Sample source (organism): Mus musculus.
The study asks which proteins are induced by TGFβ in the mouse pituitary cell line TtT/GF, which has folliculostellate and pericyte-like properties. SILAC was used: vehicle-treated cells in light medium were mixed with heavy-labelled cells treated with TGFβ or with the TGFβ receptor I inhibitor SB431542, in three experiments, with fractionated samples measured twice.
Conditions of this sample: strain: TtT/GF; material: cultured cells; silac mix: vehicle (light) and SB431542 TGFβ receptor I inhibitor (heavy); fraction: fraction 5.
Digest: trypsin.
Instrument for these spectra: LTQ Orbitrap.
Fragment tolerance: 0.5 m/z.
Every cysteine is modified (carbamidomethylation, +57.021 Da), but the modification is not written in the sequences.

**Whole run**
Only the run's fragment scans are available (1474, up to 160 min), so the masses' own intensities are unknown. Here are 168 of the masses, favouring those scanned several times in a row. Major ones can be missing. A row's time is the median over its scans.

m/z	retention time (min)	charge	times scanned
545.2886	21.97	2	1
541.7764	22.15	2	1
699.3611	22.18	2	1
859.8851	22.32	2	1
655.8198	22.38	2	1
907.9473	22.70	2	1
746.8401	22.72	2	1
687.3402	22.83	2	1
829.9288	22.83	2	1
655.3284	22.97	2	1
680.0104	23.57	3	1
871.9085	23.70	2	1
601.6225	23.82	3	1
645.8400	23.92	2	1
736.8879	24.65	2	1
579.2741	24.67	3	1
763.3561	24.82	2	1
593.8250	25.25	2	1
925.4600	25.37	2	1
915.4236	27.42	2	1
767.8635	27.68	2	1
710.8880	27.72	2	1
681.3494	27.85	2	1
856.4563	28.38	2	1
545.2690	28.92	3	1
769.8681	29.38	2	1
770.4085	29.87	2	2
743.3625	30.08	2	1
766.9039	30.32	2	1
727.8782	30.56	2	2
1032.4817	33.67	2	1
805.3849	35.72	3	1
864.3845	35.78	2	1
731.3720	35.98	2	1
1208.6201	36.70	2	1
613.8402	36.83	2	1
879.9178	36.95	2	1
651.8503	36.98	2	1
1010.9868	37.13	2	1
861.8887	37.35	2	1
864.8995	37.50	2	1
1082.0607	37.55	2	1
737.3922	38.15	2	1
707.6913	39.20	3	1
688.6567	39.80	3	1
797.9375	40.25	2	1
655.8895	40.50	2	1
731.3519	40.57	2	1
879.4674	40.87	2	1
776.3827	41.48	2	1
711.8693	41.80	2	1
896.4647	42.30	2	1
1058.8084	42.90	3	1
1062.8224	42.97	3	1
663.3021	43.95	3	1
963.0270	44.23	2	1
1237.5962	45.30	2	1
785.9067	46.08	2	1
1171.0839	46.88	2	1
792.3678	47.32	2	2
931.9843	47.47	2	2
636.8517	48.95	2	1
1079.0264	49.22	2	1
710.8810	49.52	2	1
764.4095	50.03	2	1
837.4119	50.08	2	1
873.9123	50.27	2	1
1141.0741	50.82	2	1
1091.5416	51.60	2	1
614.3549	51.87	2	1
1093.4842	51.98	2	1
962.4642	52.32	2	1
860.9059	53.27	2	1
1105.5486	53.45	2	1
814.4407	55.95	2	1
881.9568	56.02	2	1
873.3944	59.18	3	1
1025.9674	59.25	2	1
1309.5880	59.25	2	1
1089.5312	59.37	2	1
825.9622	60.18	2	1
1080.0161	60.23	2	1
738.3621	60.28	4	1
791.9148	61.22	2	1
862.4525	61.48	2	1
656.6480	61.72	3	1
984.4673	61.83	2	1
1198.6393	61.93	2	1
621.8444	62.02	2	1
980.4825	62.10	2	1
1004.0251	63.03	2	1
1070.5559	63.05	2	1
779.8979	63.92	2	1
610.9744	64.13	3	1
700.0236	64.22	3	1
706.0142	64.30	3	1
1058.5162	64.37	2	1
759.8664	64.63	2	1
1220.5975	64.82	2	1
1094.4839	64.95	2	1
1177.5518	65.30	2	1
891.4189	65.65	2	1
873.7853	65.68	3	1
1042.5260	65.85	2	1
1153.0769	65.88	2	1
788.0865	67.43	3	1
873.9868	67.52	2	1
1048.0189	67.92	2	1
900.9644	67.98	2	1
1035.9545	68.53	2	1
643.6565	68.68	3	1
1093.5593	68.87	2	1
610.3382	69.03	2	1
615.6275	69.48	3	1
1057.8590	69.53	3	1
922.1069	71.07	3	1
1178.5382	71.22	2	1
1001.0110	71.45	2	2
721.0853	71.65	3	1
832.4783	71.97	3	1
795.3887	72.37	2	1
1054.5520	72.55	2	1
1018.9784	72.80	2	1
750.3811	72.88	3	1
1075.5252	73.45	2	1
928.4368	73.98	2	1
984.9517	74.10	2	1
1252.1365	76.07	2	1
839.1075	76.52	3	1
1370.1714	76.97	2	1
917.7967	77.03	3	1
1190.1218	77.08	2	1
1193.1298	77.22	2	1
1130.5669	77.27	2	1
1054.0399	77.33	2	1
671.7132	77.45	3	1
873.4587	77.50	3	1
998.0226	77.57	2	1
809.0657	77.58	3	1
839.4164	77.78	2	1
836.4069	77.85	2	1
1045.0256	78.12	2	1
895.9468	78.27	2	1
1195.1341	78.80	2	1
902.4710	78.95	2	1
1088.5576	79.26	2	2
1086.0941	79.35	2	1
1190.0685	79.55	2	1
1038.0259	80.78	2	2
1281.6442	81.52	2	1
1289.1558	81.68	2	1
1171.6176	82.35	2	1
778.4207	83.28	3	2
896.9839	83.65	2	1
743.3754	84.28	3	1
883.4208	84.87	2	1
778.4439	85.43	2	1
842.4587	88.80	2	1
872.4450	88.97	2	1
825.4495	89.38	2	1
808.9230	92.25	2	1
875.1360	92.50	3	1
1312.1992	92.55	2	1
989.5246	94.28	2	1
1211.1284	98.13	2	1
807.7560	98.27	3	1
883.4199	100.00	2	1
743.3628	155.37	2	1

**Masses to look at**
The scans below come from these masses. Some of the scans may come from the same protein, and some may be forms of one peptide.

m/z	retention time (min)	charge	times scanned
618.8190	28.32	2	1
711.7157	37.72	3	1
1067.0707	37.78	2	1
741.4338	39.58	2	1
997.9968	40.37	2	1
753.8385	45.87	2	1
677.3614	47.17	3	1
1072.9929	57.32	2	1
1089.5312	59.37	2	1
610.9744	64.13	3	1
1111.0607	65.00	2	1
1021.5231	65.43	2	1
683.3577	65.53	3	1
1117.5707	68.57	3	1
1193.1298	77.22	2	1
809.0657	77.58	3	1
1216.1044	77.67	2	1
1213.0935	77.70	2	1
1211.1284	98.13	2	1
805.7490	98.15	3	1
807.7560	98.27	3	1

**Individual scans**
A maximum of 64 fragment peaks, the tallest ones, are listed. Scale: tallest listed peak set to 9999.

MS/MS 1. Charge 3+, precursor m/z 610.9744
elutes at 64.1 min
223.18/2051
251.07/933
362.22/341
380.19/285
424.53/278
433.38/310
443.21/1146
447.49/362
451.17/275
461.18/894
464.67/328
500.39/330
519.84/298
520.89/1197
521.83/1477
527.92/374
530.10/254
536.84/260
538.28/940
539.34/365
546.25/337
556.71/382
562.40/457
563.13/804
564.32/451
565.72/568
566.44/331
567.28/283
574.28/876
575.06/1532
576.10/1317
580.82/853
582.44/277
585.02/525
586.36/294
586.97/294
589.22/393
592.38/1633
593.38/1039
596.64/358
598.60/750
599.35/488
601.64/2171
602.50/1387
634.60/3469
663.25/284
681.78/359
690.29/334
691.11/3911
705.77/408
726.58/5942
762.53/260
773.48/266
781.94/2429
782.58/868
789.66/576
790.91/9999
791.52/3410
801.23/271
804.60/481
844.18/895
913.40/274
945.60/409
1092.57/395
Rank 1: SYEALVQHVIEDHER(+6.02) (near certain)
From: Activity-dependent neuroprotector homeobox protein (Adnp, Q9Z103)
Interpreted peaks:
a(2)	223.18
b(2)	251.07
b(3)	380.19
y(7)-H2O++	443.21
b(4)	451.17
y(11)+++	461.18
b(8)++	464.67
y(8)++	520.89
b(5)-H2O	546.25
y(10)++	634.60
b(6)	663.25
y(5) or y(11)++	691.11
y(12)++	726.58
y(13)-H2O++	781.94
y(13)++	790.91

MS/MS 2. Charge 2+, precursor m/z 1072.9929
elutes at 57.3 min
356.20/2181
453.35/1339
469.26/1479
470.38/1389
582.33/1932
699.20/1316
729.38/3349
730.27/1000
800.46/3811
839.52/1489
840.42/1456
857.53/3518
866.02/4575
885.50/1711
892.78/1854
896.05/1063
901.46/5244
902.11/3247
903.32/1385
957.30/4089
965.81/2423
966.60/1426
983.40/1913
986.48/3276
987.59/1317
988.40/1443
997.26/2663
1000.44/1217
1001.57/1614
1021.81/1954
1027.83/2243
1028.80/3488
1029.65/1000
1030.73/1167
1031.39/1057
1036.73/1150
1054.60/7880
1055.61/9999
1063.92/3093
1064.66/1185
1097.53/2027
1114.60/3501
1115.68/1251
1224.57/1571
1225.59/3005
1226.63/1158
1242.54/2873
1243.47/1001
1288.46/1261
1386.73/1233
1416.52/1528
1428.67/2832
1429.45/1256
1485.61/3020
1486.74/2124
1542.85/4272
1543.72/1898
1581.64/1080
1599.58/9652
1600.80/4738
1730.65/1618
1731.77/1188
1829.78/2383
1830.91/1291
Rank 1: LTEAMGGGWQQEQFEHYK(+6.02) (near certain)
From: Switch-associated protein 70 (Swap70, Q6A028)
Interpreted peaks:
y(3)	453.35
y(4)	582.33
b(8)-H2O	699.20
y(5)	729.38
y(5) isotope	730.27
y(13)++	800.46
y(6)	857.53
y(14)++	866.02
b(9)-H2O	885.50
y(15)++	901.46
y(7)	986.48
y(7) isotope	987.59
b(10)	1031.39
precursor-H2O++	1063.92
y(8)-NH3	1097.53
y(8)	1114.60
y(8) isotope	1115.68
y(9)-H2O	1224.57
y(9)	1242.54
y(9) isotope	1243.47
b(12)	1288.46
b(13)	1416.52
y(10)	1428.67
y(11)	1485.61
y(11) isotope	1486.74
y(12)	1542.85
y(12) isotope	1543.72
y(13)-H2O	1581.64
y(13)	1599.58
y(14)	1730.65
y(14) isotope	1731.77
b(16)	1829.78
b(16) isotope	1830.91

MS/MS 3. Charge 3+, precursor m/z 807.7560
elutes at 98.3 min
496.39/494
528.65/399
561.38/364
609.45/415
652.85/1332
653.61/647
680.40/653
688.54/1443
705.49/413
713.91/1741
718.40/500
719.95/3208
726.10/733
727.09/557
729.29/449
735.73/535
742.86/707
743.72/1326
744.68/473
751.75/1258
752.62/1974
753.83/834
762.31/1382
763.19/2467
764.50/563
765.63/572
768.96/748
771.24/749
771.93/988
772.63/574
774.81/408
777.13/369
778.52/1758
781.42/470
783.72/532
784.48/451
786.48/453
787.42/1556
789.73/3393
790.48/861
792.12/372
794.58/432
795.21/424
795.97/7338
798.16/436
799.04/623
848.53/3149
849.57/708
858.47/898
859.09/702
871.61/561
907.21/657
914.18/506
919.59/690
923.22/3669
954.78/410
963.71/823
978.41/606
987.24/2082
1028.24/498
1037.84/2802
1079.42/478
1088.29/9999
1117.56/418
Rank 1: VFTTQELVQAFTHAPAALEADR(+6.02) (near certain)
From: Activator of 90 kDa heat shock protein ATPase homolog 1 (Ahsa1, Q8BK64)
Interpreted peaks:
y(5)	609.45
y(12)++	652.85
y(6)	680.40
y(13)++	688.54
y(14)++	752.62
b(14)-H2O++	778.52
b(14)++	787.42
y(8)	848.53
y(8) isotope	849.57
y(16)++	858.47
y(9)	919.59
y(17)++	923.22
b(18)++	963.71
y(18)++	987.24
y(19)++	1037.84
y(20)++	1088.29
b(10)	1117.56

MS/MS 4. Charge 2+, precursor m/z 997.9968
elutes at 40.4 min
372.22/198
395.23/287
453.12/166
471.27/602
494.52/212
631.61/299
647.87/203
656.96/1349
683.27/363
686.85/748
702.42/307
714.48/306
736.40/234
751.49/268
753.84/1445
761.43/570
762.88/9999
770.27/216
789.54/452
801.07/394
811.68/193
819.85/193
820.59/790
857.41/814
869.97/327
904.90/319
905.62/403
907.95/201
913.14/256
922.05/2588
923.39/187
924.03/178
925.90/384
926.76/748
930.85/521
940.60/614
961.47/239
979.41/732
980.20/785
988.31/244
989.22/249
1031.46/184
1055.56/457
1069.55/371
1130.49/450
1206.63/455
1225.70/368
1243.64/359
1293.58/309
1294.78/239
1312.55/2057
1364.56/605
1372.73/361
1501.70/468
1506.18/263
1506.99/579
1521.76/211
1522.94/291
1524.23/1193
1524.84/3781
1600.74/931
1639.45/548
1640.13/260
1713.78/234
Rank 1: GGAAVDPDSGLEHSAHVLEK(+6.02) (near certain)
From: Poly [ADP-ribose] polymerase 1 (Parp1, P11103)
Interpreted peaks:
y(3)	395.23
b(6)	471.27
y(12)++	656.96
b(8)	683.27
y(6)	702.42
y(13)++	714.48
y(14)-H2O++	753.84
y(14)++	762.88
b(9)	770.27
y(7)	789.54
y(15)++	820.59
b(18)++	857.41
y(16)++	869.97
y(17)++	905.62
b(19)++	922.05
b(11)	940.60
precursor-H2O++	989.22
y(9)	1055.56
b(12)	1069.55
b(13)	1206.63
y(11)	1225.70
b(14)	1293.58
y(12)	1312.55
b(15)	1364.56
b(16)	1501.70
y(14)	1524.84
b(17)	1600.74
b(18)	1713.78

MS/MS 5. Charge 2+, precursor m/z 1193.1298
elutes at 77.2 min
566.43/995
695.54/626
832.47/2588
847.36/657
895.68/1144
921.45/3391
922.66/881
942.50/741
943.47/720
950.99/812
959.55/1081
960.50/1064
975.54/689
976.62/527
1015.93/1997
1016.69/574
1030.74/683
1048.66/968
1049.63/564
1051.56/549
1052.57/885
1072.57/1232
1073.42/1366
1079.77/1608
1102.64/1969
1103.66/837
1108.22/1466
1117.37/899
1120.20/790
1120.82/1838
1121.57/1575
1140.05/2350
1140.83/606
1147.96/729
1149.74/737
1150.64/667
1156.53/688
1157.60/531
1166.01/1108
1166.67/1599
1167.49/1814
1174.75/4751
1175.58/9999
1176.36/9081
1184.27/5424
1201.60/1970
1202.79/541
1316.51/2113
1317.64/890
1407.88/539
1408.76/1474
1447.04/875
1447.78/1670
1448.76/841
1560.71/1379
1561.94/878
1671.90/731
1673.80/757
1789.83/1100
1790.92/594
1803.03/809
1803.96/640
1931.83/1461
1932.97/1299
Rank 1: QLLLQTQLMDQLQHEEVQGK(+6.02) (near certain)
From: Golgin subfamily A member 2 (Golga2, Q921M4)
Interpreted peaks:
y(5)	566.43
y(6)	695.54
y(7)	832.47
y(15)++	895.68
b(8)-NH3	921.45
y(8)-H2O	942.50
y(16)++	959.55
b(9)-H2O	1051.56
b(9)-NH3	1052.57
y(18)++	1072.57
y(9)	1073.42
y(19)-H2O++	1120.20
a(10)	1156.53
b(10)-H2O	1166.67
b(10)-NH3	1167.49
precursor-H2O++	1184.27
y(10)	1201.60
y(10) isotope	1202.79
y(11)	1316.51
y(11) isotope	1317.64
b(12)-H2O	1407.88
b(12)-NH3	1408.76
y(12)	1447.78
y(12) isotope	1448.76
y(13)	1560.71
y(14)-NH3	1671.90
b(14)-NH3	1673.80
y(15)	1789.83
y(15) isotope	1790.92
b(16)-NH3	1931.83
b(16)-NH3 isotope	1932.97

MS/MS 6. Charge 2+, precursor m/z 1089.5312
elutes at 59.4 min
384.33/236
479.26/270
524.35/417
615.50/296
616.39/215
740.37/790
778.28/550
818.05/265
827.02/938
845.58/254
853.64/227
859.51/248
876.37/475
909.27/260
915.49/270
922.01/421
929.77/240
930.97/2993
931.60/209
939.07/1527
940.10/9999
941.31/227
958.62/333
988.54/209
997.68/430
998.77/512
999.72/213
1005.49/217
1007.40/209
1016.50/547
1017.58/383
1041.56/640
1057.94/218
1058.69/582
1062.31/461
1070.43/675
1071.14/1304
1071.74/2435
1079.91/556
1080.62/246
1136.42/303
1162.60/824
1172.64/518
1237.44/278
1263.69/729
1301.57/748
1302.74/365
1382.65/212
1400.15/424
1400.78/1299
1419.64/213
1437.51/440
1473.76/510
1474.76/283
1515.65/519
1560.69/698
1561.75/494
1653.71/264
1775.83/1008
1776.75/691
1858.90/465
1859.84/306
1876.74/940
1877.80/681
Rank 1: IADPEHDHTGFLTEYVATR(+6.02) (near certain)
From: Mitogen-activated protein kinase 3 (Mapk3, Q63844)
Interpreted peaks:
y(5)	615.50
b(7)	778.28
y(14)++	827.02
y(7)	845.58
b(8)	915.49
y(16)-H2O++	930.97
y(16)++	940.10
y(8)	958.62
y(17)++	997.68
b(9)	1016.50
b(9) isotope	1017.58
precursor-H2O++	1080.62
y(10)	1162.60
y(11)	1263.69
y(12)-H2O	1382.65
y(12)	1400.78
y(13)	1515.65

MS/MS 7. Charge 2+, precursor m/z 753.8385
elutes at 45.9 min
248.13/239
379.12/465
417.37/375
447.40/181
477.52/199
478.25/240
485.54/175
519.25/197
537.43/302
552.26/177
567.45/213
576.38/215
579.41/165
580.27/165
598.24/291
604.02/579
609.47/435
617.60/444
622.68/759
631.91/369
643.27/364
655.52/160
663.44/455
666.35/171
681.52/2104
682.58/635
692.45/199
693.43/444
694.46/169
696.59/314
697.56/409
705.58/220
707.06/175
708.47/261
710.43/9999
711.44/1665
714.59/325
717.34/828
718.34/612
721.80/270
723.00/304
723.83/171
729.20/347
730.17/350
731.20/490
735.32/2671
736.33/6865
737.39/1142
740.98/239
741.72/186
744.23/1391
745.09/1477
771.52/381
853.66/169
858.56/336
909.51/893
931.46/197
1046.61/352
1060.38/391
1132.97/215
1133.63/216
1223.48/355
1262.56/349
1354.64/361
Rank 1: LMESHGFEEYMK(+6.02) (very likely)
From: Fatty acid-binding protein 5 (Fabp5, Q05816)
Interpreted peaks:
y(9)++	567.45
y(4)	576.38
b(5)	598.24
y(10)++	631.91
precursor-H2O++	745.09
y(7)	909.51
b(8)	931.46
y(8)	1046.61
b(9)	1060.38
y(9)	1133.63
b(10)	1223.48
y(10)	1262.56
b(11)	1354.64

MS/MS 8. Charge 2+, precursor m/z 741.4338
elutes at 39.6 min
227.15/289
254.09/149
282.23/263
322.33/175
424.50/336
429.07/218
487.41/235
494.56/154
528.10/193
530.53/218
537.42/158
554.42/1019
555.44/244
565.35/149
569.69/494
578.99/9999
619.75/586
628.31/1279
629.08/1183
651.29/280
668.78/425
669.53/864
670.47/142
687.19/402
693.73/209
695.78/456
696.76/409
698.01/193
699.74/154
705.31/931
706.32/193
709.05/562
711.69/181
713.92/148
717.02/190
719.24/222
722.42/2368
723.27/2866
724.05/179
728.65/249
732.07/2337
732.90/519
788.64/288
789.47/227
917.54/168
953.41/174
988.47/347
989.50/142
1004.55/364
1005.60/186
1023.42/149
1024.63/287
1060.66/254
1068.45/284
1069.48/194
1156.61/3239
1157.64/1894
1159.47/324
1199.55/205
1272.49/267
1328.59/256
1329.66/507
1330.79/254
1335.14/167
Rank 1: LLVPAAEGEDSLK(+6.02)K(+6.02) (near certain)
From: KH domain-containing RNA-binding protein QKI (Qki, Q9QYS9)
Interpreted peaks:
b(2)	227.15
y(4)	487.41
y(10)++	530.53
y(11)++	578.99
y(12)++	628.31
a(8)	723.27
precursor-H2O++	732.07
y(9)	988.47
y(9) isotope	989.50
y(11)	1156.61
y(11) isotope	1157.64
b(13)	1329.66
b(13) isotope	1330.79

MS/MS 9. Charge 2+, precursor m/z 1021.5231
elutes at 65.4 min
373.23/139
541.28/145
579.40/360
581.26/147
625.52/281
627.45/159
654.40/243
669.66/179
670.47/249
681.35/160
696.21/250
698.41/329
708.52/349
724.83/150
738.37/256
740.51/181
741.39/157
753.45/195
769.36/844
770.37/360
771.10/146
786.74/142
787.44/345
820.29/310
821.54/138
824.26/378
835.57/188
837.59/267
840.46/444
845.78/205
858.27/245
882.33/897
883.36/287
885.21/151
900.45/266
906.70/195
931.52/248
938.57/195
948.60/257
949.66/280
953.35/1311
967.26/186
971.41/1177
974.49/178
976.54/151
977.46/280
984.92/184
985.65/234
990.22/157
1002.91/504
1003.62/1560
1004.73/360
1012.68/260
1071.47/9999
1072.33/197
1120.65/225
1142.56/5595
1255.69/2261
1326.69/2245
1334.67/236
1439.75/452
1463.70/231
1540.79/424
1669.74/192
Rank 1: CLVETLALAPHEEYIQR (near certain)
From: Protein O-mannosyl-transferase TMTC3 (Tmtc3, Q8BRH0)
Interpreted peaks:
b(3)	373.23
y(4)	579.40
b(6)-H2O	698.41
y(5)	708.52
b(7)-H2O	769.36
b(7)	787.44
y(6)-NH3	820.29
y(6)	837.59
b(8)	900.45
b(9)	971.41
y(7)	974.49
precursor-H2O++	1012.68
y(8)	1071.47
y(8) isotope	1072.33
y(9)	1142.56
y(10)	1255.69
y(11)	1326.69
b(12)	1334.67
y(12)	1439.75
b(13)	1463.70
y(13)	1540.79

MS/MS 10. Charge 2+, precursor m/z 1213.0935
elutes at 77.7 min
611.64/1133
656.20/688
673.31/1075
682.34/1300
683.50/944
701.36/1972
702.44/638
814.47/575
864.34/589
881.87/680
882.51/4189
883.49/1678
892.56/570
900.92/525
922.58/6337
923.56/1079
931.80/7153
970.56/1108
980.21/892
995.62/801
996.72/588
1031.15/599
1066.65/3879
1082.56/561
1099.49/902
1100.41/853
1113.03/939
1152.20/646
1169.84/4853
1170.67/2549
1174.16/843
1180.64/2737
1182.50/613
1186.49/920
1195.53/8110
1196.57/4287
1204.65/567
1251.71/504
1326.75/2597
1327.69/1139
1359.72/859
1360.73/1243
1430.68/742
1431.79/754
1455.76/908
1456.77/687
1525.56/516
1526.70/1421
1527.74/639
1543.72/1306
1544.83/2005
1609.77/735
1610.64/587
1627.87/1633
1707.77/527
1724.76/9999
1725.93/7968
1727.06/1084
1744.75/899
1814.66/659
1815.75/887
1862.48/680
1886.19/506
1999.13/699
Rank 1: LSFTDHPTAEMEAISLAALHDR (near certain)
From: Phosphoribosylformylglycinamidine synthase (Pfas, Q5SUR0)
Interpreted peaks:
a(6)	673.31
y(6)	682.34
b(6)	701.36
b(6) isotope	702.44
y(15)++	814.47
y(8)	882.51
y(8) isotope	883.49
y(17)-H2O++	922.58
y(17)++	931.80
b(9)	970.56
y(18)-H2O++	980.21
y(9)	995.62
y(9) isotope	996.72
y(10)	1066.65
b(10)-NH3	1082.56
b(10)	1099.49
y(20)++	1113.03
y(11)	1195.53
y(11) isotope	1196.57
y(12)	1326.75
y(12) isotope	1327.69
b(12)	1359.72
b(13)	1430.68
b(13) isotope	1431.79
y(13)	1455.76
y(13) isotope	1456.77
y(14)	1526.70
y(14) isotope	1527.74
b(14)	1543.72
y(15)-H2O	1609.77
y(15)-H2O isotope	1610.64
y(15)	1627.87
y(16)-NH3	1707.77
y(16)	1724.76
y(16) isotope	1725.93
b(19)	1999.13

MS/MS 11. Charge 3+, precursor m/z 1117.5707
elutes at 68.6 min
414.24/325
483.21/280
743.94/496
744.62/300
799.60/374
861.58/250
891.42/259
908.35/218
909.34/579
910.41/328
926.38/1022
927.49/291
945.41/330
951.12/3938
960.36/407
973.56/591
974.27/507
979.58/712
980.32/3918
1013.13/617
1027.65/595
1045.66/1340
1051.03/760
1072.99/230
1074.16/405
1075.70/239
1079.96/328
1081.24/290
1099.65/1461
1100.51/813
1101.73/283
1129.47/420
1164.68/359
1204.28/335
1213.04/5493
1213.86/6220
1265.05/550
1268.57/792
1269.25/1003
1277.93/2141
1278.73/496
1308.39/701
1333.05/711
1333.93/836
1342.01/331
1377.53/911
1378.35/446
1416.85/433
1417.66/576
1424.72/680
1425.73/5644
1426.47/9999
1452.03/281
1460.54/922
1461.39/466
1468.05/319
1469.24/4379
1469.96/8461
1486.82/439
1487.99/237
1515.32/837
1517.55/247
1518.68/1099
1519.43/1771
Rank 1: NSLVSPAQEPAPLQTAMEPQTTVVHNATDGIK(+6.02) (very likely)
From: Calcium/calmodulin-dependent protein kinase type II subunit gamma (Camk2g, Q923T9)
Interpreted peaks:
b(4)	414.24
b(5)-H2O	483.21
y(14)++	743.94
y(8)	861.58
b(9)-H2O	908.35
b(9)	926.38
b(9) isotope	927.49
y(27)+++ or y(18)-H2O++	951.12
y(28)+++	980.32
b(20)++	1045.66
y(22)++	1164.68
y(23)++	1213.04
y(24)++	1277.93
y(26)++	1377.53
y(27)++	1425.73
y(28)-H2O++ or y(28)-NH3++	1460.54
y(28)++	1469.24
y(14)	1486.82
y(14) isotope	1487.99
y(29)++	1518.68

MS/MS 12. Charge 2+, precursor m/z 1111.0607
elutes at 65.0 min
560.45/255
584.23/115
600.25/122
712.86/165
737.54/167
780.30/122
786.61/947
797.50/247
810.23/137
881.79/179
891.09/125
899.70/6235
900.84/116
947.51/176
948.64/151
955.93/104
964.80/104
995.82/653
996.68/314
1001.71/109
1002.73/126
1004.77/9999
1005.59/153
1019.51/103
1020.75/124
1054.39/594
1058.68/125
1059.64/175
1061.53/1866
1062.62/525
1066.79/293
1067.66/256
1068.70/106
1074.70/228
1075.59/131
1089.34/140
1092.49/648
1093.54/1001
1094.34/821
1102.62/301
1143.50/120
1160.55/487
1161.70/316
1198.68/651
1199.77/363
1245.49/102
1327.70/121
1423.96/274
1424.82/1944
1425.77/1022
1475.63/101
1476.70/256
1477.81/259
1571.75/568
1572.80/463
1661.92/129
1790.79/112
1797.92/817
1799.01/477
Rank 1: NVPLPEFPEHPFQEEHLR(+6.02) (near certain)
From: Insulin-degrading enzyme (Ide, Q9JHR7)
Interpreted peaks:
y(4)	560.45
y(12)++	786.61
b(7)	797.50
y(14)++	899.70
y(16)++	1004.77
y(8)	1061.53
y(8) isotope	1062.62
b(10)	1160.55
b(10) isotope	1161.70
y(9)	1198.68
y(9) isotope	1199.77
y(11)	1424.82
y(11) isotope	1425.77
y(12)	1571.75
y(12) isotope	1572.80
y(14)	1797.92
y(14) isotope	1799.01

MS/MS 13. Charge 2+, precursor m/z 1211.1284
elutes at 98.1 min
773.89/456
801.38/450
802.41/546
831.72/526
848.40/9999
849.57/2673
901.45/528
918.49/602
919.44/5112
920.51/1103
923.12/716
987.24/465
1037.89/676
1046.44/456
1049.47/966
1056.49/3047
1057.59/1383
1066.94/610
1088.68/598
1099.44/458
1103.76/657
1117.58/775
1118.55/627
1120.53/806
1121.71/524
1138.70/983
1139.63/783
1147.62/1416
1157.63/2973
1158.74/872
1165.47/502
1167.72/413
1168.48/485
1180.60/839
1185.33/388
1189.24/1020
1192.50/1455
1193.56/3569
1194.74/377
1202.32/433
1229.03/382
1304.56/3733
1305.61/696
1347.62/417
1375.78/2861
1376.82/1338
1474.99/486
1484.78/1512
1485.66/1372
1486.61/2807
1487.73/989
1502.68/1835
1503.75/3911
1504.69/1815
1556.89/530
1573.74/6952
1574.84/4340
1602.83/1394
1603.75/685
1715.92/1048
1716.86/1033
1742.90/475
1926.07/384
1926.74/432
Same neutral mass as scan 3, in a different charge state and at about the same time. The peaks in common include scan 3's b(10), y(8), y(9) and y(17)++.
Rank 1: VFTTQELVQAFTHAPAALEADR(+6.02) (near certain)
From: Activator of 90 kDa heat shock protein ATPase homolog 1 (Ahsa1, Q8BK64)
Interpreted peaks:
b(7)-H2O	801.38
b(7)-NH3	802.41
y(8)	848.40
y(8) isotope	849.57
b(8)	918.49
y(9)	919.44
y(9) isotope	920.51
y(17)++	923.12
b(9)	1046.44
y(10)	1056.49
y(10) isotope	1057.59
b(10)-H2O	1099.44
b(10)	1117.58
b(10) isotope	1118.55
y(11)	1157.63
y(11) isotope	1158.74
y(12)	1304.56
y(12) isotope	1305.61
b(12)-H2O	1347.62
y(13)	1375.78
y(13) isotope	1376.82
b(13)-H2O	1484.78
y(14)-NH3	1486.61
y(14)-NH3 isotope	1487.73
b(13)	1502.68
y(14)	1503.75
y(14) isotope	1504.69
b(14)	1573.74
b(14) isotope	1574.84
y(15)	1602.83
y(15) isotope	1603.75
y(16)	1715.92
y(16) isotope	1716.86
b(18)	1926.07

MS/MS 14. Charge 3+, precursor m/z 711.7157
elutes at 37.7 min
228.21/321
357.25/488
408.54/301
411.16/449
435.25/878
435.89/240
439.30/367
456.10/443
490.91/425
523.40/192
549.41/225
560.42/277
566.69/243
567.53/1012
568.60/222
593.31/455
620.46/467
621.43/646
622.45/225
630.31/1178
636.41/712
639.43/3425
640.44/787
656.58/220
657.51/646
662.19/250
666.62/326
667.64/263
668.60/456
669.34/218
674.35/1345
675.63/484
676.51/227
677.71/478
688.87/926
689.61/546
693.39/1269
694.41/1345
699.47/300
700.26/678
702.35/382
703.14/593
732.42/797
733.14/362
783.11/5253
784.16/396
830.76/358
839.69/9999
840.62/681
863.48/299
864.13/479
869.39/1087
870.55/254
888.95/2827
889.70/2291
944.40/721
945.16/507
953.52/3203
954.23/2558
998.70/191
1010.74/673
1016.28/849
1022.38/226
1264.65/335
Rank 1: LNEVITSHGAIEPDK(+6.02)DNIR(+6.02) (near certain)
From: Glycylpeptide N-tetradecanoyltransferase 2 (Nmt2, O70311)
Interpreted peaks:
b(2)	228.21
b(3)	357.25
y(7)++	435.25
b(4)	456.10
y(4)	523.40
y(11)++	620.46
y(5)-H2O	639.43
y(5)	657.51
y(18)+++	674.35
y(12)++	688.87
y(13)++	732.42
y(14)++	783.11
y(15)++	839.69
b(16)++	863.48
y(7)	869.39
y(7) isotope	870.55
y(16)++	888.95
y(17)++	953.52
y(8)	998.70
y(18)++	1010.74
b(12)	1264.65

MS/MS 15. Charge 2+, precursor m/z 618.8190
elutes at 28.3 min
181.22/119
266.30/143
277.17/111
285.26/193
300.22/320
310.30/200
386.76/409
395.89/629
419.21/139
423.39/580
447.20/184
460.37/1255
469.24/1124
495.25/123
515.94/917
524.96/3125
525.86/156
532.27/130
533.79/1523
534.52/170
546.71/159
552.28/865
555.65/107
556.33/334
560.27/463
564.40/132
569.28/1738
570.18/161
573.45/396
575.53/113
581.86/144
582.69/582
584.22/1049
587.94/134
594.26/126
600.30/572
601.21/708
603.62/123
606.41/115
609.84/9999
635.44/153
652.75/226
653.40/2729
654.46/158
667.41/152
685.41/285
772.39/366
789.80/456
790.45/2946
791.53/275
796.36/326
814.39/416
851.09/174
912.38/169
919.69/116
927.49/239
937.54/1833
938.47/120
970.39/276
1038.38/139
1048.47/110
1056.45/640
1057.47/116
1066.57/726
Rank 1: VAEFHTELER(+6.02) (near certain)
From: 26S proteasome non-ATPase regulatory subunit 8 (Psmd8, Q9CX56)
Interpreted peaks:
b(3)	300.22
y(2)	310.30
y(6)-H2O++	386.76
y(6)++	395.89
y(3)	423.39
y(7)-H2O++	460.37
y(7)++	469.24
y(8)-H2O++	524.96
y(8)++	533.79
y(4)	552.28
a(5)	556.33
y(9)-H2O++	560.27
y(9)++	569.28
b(5)	584.22
precursor-H2O++	609.84
y(5)	653.40
y(5) isotope	654.46
b(6)	685.41
y(6)-H2O	772.39
y(6)	790.45
y(6) isotope	791.53
b(7)-H2O	796.36
b(7)	814.39
b(8)	927.49
y(7)	937.54
y(7) isotope	938.47
b(9)	1056.45
b(9) isotope	1057.47
y(8)	1066.57

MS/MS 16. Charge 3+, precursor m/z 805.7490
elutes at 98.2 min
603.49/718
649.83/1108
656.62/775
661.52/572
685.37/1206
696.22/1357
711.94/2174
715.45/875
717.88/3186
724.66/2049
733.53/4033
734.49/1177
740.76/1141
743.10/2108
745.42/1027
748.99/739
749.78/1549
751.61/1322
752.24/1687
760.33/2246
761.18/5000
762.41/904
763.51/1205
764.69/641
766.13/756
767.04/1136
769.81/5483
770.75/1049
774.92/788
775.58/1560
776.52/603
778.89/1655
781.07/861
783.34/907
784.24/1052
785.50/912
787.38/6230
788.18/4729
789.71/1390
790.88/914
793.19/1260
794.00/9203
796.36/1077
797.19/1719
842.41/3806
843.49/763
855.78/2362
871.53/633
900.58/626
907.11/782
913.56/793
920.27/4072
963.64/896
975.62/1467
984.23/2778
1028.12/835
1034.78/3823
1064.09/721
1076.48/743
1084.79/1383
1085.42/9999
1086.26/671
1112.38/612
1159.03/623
Against scan 13, the neutral mass is about 6.02 Da lighter. Moved by the same mass, divided by the ion's charge: that scan's y(8) to 842.41, y(9) to 913.56, y(17)++ to 920.27.
Rank 1: VFTTQELVQAFTHAPAALEADR (near certain)
From: Activator of 90 kDa heat shock protein ATPase homolog 1 (Ahsa1, Q8BK64)
Interpreted peaks:
y(5)	603.49
y(12)++	649.83
y(13)++	685.37
y(7)	745.42
b(13)++	752.24
b(14)++	787.38
y(8)	842.41
y(8) isotope	843.49
y(16)++	855.78
b(16)++	871.53
b(8)-H2O	900.58
b(17)++	907.11
y(9)	913.56
y(17)++	920.27
b(18)++	963.64
y(18)++	984.23
b(19)++	1028.12
y(19)++	1034.78
y(20)++	1085.42

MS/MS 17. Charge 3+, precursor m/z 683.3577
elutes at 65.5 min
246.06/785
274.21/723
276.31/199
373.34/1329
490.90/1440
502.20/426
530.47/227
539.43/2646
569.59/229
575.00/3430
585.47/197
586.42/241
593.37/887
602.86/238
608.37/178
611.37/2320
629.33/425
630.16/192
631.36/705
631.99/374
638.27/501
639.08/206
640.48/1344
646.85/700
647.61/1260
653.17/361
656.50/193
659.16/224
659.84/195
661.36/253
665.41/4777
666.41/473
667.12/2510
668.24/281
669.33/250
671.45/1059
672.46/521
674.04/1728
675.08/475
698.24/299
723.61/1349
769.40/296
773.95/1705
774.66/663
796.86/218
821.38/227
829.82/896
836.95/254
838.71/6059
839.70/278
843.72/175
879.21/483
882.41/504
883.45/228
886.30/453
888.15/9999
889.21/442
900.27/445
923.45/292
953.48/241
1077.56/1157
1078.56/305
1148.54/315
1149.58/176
Compared with scan 9, this peptide measures about 6.02 Da heavier. The peaks in common include scan 9's b(3). Shifted by that mass: scan 9's y(8) to 1077.56, y(9) to 1148.54.
Rank 1: CLVETLALAPHEEYIQR(+6.02) (near certain)
From: Protein O-mannosyl-transferase TMTC3 (Tmtc3, Q8BRH0)
Interpreted peaks:
b(2)	274.21
b(3)	373.34
y(7)++	490.90
b(4)	502.20
y(8)++	539.43
y(9)++	575.00
y(10)++	631.36
y(11)++	667.12
y(12)++ or b(13)-H2O++	723.61
b(7)-H2O	769.40
y(13)++	773.95
y(14)-H2O++ or y(14)-NH3++	829.82
y(14)++	838.71
y(15)++	888.15
y(8)	1077.56
y(8) isotope	1078.56
y(9)	1148.54
y(9) isotope	1149.58

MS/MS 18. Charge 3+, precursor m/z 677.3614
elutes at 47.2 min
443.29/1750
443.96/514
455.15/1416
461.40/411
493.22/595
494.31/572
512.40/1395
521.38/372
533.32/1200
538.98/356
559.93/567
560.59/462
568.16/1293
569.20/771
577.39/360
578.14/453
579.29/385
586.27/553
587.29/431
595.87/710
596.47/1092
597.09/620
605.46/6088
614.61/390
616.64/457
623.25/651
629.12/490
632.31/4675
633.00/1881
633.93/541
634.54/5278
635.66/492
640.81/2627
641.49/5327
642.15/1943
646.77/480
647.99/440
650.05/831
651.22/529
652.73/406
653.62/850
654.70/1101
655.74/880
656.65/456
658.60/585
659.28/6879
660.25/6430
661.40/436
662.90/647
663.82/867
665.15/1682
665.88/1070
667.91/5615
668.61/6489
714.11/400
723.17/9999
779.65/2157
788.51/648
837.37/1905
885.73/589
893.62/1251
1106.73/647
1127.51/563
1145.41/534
Rank 1: EDLDLPPEHVPPPPRPPK (very likely)
From: Tyrosine-protein phosphatase non-receptor type 1 (Ptpn1, P35821)
Interpreted peaks:
y(8)++	443.29
b(4)-H2O or b(8)++	455.15
b(5)-H2O	568.16
y(5)-NH3	577.39
b(5)	586.27
b(16)+++ or y(16)+++	596.47
y(17)+++	634.54
y(13)++	723.17
y(14)++	779.65
y(7)	788.51
y(16)++	893.62
b(10)	1145.41

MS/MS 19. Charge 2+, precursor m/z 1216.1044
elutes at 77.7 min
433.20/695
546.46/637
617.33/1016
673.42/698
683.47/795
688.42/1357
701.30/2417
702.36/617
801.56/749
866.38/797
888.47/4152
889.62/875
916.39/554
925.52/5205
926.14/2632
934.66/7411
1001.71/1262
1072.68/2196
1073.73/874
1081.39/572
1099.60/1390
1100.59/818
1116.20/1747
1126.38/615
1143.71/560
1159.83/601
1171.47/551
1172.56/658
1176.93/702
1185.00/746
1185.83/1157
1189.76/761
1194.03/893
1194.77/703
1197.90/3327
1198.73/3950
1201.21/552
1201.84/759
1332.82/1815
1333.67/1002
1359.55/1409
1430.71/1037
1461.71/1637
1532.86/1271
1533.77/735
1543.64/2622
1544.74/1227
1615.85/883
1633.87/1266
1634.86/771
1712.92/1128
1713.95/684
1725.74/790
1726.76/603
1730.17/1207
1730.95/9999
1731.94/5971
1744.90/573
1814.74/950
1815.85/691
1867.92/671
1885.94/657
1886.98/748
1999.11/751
Against scan 10, the neutral mass is about 6.02 Da heavier. The peaks in common include scan 10's b(6), b(10), b(12), b(13), b(14) and b(19). Shifted by that mass: scan 10's y(6) to 688.42, y(8) to 888.47, y(9) to 1001.71, y(10) to 1072.68, y(11) to 1201.84.
Rank 1: LSFTDHPTAEMEAISLAALHDR(+6.02) (near certain)
From: Phosphoribosylformylglycinamidine synthase (Pfas, Q5SUR0)
Interpreted peaks:
y(3)	433.20
y(5)	617.33
a(6)	673.42
b(6)-H2O	683.47
y(6)	688.42
b(6)	701.30
b(6) isotope	702.36
y(7)	801.56
y(8)	888.47
y(8) isotope	889.62
y(17)-H2O++	925.52
y(17)++	934.66
y(9)	1001.71
y(10)	1072.68
y(10) isotope	1073.73
b(10)-H2O	1081.39
b(10)	1099.60
b(10) isotope	1100.59
y(20)++	1116.20
y(21)++	1159.83
y(11)	1201.84
y(12)	1332.82
y(12) isotope	1333.67
b(12)	1359.55
b(13)	1430.71
y(13)	1461.71
y(14)	1532.86
y(14) isotope	1533.77
b(14)	1543.64
b(14) isotope	1544.74
y(15)-H2O	1615.85
y(15)	1633.87
y(15) isotope	1634.86
y(16)-H2O	1712.92
b(16)-H2O	1725.74
b(16)-H2O isotope	1726.76
y(16)	1730.95
y(16) isotope	1731.94
b(17)	1814.74
b(17) isotope	1815.85
b(18)	1885.94
b(18) isotope	1886.98
b(19)	1999.11

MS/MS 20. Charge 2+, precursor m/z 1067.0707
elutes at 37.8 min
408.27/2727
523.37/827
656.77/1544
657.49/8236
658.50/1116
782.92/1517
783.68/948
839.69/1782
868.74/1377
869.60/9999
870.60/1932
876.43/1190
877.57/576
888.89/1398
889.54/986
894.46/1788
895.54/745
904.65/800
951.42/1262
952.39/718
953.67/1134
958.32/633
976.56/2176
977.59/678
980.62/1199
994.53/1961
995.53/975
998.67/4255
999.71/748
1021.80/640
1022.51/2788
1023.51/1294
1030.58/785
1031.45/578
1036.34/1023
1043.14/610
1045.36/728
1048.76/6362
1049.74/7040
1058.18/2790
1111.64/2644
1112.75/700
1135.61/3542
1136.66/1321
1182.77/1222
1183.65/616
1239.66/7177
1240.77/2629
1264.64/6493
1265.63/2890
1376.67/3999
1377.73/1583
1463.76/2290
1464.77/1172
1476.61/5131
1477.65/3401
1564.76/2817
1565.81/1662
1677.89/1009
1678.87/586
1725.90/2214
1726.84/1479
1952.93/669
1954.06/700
Same neutral mass as scan 14, at another charge and at about the same time. Shared peaks include scan 14's y(4), y(5), y(7), y(8), y(14)++, y(15)++, y(16)++ and y(17)++.
Rank 1: LNEVITSHGAIEPDK(+6.02)DNIR(+6.02) (near certain)
From: Glycylpeptide N-tetradecanoyltransferase 2 (Nmt2, O70311)
Interpreted peaks:
y(3)	408.27
y(4)	523.37
y(5)	657.49
y(5) isotope	658.50
y(14)++	782.92
y(15)++	839.69
y(7)	869.60
y(7) isotope	870.60
b(8)-H2O	876.43
y(16)++	888.89
b(8)	894.46
b(8) isotope	895.54
b(9)	951.42
b(9) isotope	952.39
y(17)++	953.67
a(10)	994.53
y(8)	998.67
y(8) isotope	999.71
b(10)	1022.51
b(10) isotope	1023.51
precursor-H2O++	1058.18
y(9)	1111.64
y(9) isotope	1112.75
b(11)	1135.61
b(11) isotope	1136.66
y(10)	1182.77
y(10) isotope	1183.65
y(11)	1239.66
y(11) isotope	1240.77
b(12)	1264.64
b(12) isotope	1265.63
y(12)	1376.67
y(12) isotope	1377.73
y(13)	1463.76
y(13) isotope	1464.77
b(14)	1476.61
b(14) isotope	1477.65
y(14)	1564.76
y(14) isotope	1565.81
y(15)	1677.89
y(15) isotope	1678.87
b(16)	1725.90
b(16) isotope	1726.84
b(18)	1952.93
b(18) isotope	1954.06

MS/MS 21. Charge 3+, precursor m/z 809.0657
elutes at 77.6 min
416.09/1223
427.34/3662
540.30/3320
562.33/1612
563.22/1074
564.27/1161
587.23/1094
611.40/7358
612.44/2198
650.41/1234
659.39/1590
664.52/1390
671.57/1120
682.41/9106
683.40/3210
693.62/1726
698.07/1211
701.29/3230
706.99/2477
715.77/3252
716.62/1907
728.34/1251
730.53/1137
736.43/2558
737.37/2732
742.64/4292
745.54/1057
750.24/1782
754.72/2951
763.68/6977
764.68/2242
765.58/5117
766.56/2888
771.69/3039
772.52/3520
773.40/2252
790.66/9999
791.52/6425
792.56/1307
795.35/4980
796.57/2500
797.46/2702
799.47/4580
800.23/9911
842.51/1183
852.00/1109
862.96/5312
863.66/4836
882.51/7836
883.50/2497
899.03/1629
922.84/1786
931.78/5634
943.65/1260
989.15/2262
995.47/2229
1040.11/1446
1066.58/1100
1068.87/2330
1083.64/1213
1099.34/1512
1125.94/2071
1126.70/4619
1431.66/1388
The same neutral mass as scan 10, in a different charge state and at about the same time. The peaks in common include that scan's b(6), y(6), y(8), y(9), y(10) and y(17)++.
Rank 1: LSFTDHPTAEMEAISLAALHDR (near certain)
From: Phosphoribosylformylglycinamidine synthase (Pfas, Q5SUR0)
Interpreted peaks:
y(3)	427.34
y(4)	540.30
b(5)	564.27
y(5)	611.40
y(5) isotope	612.44
y(6)	682.41
y(6) isotope	683.40
y(19)+++	693.62
b(6)	701.29
b(13)++	715.77
y(13)++	728.34
y(20)+++	742.64
y(14)++ or b(14)-H2O++	763.68
y(21)+++	771.69
b(14)++	772.52
y(7)	795.35
y(16)++	862.96
y(8)	882.51
y(8) isotope	883.50
b(17)-H2O++	899.03
y(17)++	931.78
b(18)++	943.65
y(18)++	989.15
y(9)	995.47
y(10)	1066.58
b(20)++	1068.87
b(21)++	1125.94

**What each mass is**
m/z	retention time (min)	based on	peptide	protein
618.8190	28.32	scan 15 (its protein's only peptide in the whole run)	VAEFHTELER(+6.02)	Psmd8 (rests on one peptide)
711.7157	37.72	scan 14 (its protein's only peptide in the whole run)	LNEVITSHGAIEPDK(+6.02)DNIR(+6.02)	Nmt2 (rests on one peptide)
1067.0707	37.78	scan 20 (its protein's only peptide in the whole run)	LNEVITSHGAIEPDK(+6.02)DNIR(+6.02)	Nmt2 (rests on one peptide)
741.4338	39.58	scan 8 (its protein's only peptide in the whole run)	LLVPAAEGEDSLK(+6.02)K(+6.02)	Qki (rests on one peptide)
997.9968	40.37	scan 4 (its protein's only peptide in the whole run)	GGAAVDPDSGLEHSAHVLEK(+6.02)	Parp1 (rests on one peptide)
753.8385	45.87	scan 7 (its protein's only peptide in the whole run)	LMESHGFEEYMK(+6.02)	Fabp5 (rests on one peptide)
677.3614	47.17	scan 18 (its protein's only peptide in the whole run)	EDLDLPPEHVPPPPRPPK	Ptpn1 (rests on one peptide)
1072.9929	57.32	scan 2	LTEAMGGGWQQEQFEHYK(+6.02)	Swap70
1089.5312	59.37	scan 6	IADPEHDHTGFLTEYVATR(+6.02)	Mapk3
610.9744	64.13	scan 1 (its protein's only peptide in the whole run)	SYEALVQHVIEDHER(+6.02)	Adnp (rests on one peptide)
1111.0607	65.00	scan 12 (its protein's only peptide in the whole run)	NVPLPEFPEHPFQEEHLR(+6.02)	Ide (rests on one peptide)
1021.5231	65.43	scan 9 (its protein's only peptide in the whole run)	CLVETLALAPHEEYIQR	Tmtc3 (rests on one peptide)
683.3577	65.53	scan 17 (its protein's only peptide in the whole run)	CLVETLALAPHEEYIQR(+6.02)	Tmtc3 (rests on one peptide)
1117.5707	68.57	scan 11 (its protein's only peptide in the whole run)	NSLVSPAQEPAPLQTAMEPQTTVVHNATDGIK(+6.02)	Camk2g (rests on one peptide)
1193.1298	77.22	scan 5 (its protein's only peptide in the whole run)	QLLLQTQLMDQLQHEEVQGK(+6.02)	Golga2 (rests on one peptide)
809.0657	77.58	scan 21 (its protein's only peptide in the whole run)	LSFTDHPTAEMEAISLAALHDR	Pfas (rests on one peptide)
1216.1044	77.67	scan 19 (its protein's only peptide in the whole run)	LSFTDHPTAEMEAISLAALHDR(+6.02)	Pfas (rests on one peptide)
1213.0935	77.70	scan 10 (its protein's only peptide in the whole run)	LSFTDHPTAEMEAISLAALHDR	Pfas (rests on one peptide)
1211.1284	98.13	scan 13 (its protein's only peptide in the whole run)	VFTTQELVQAFTHAPAALEADR(+6.02)	Ahsa1 (rests on one peptide)
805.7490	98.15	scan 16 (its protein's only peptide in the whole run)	VFTTQELVQAFTHAPAALEADR	Ahsa1 (rests on one peptide)
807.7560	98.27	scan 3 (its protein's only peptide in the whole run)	VFTTQELVQAFTHAPAALEADR(+6.02)	Ahsa1 (rests on one peptide)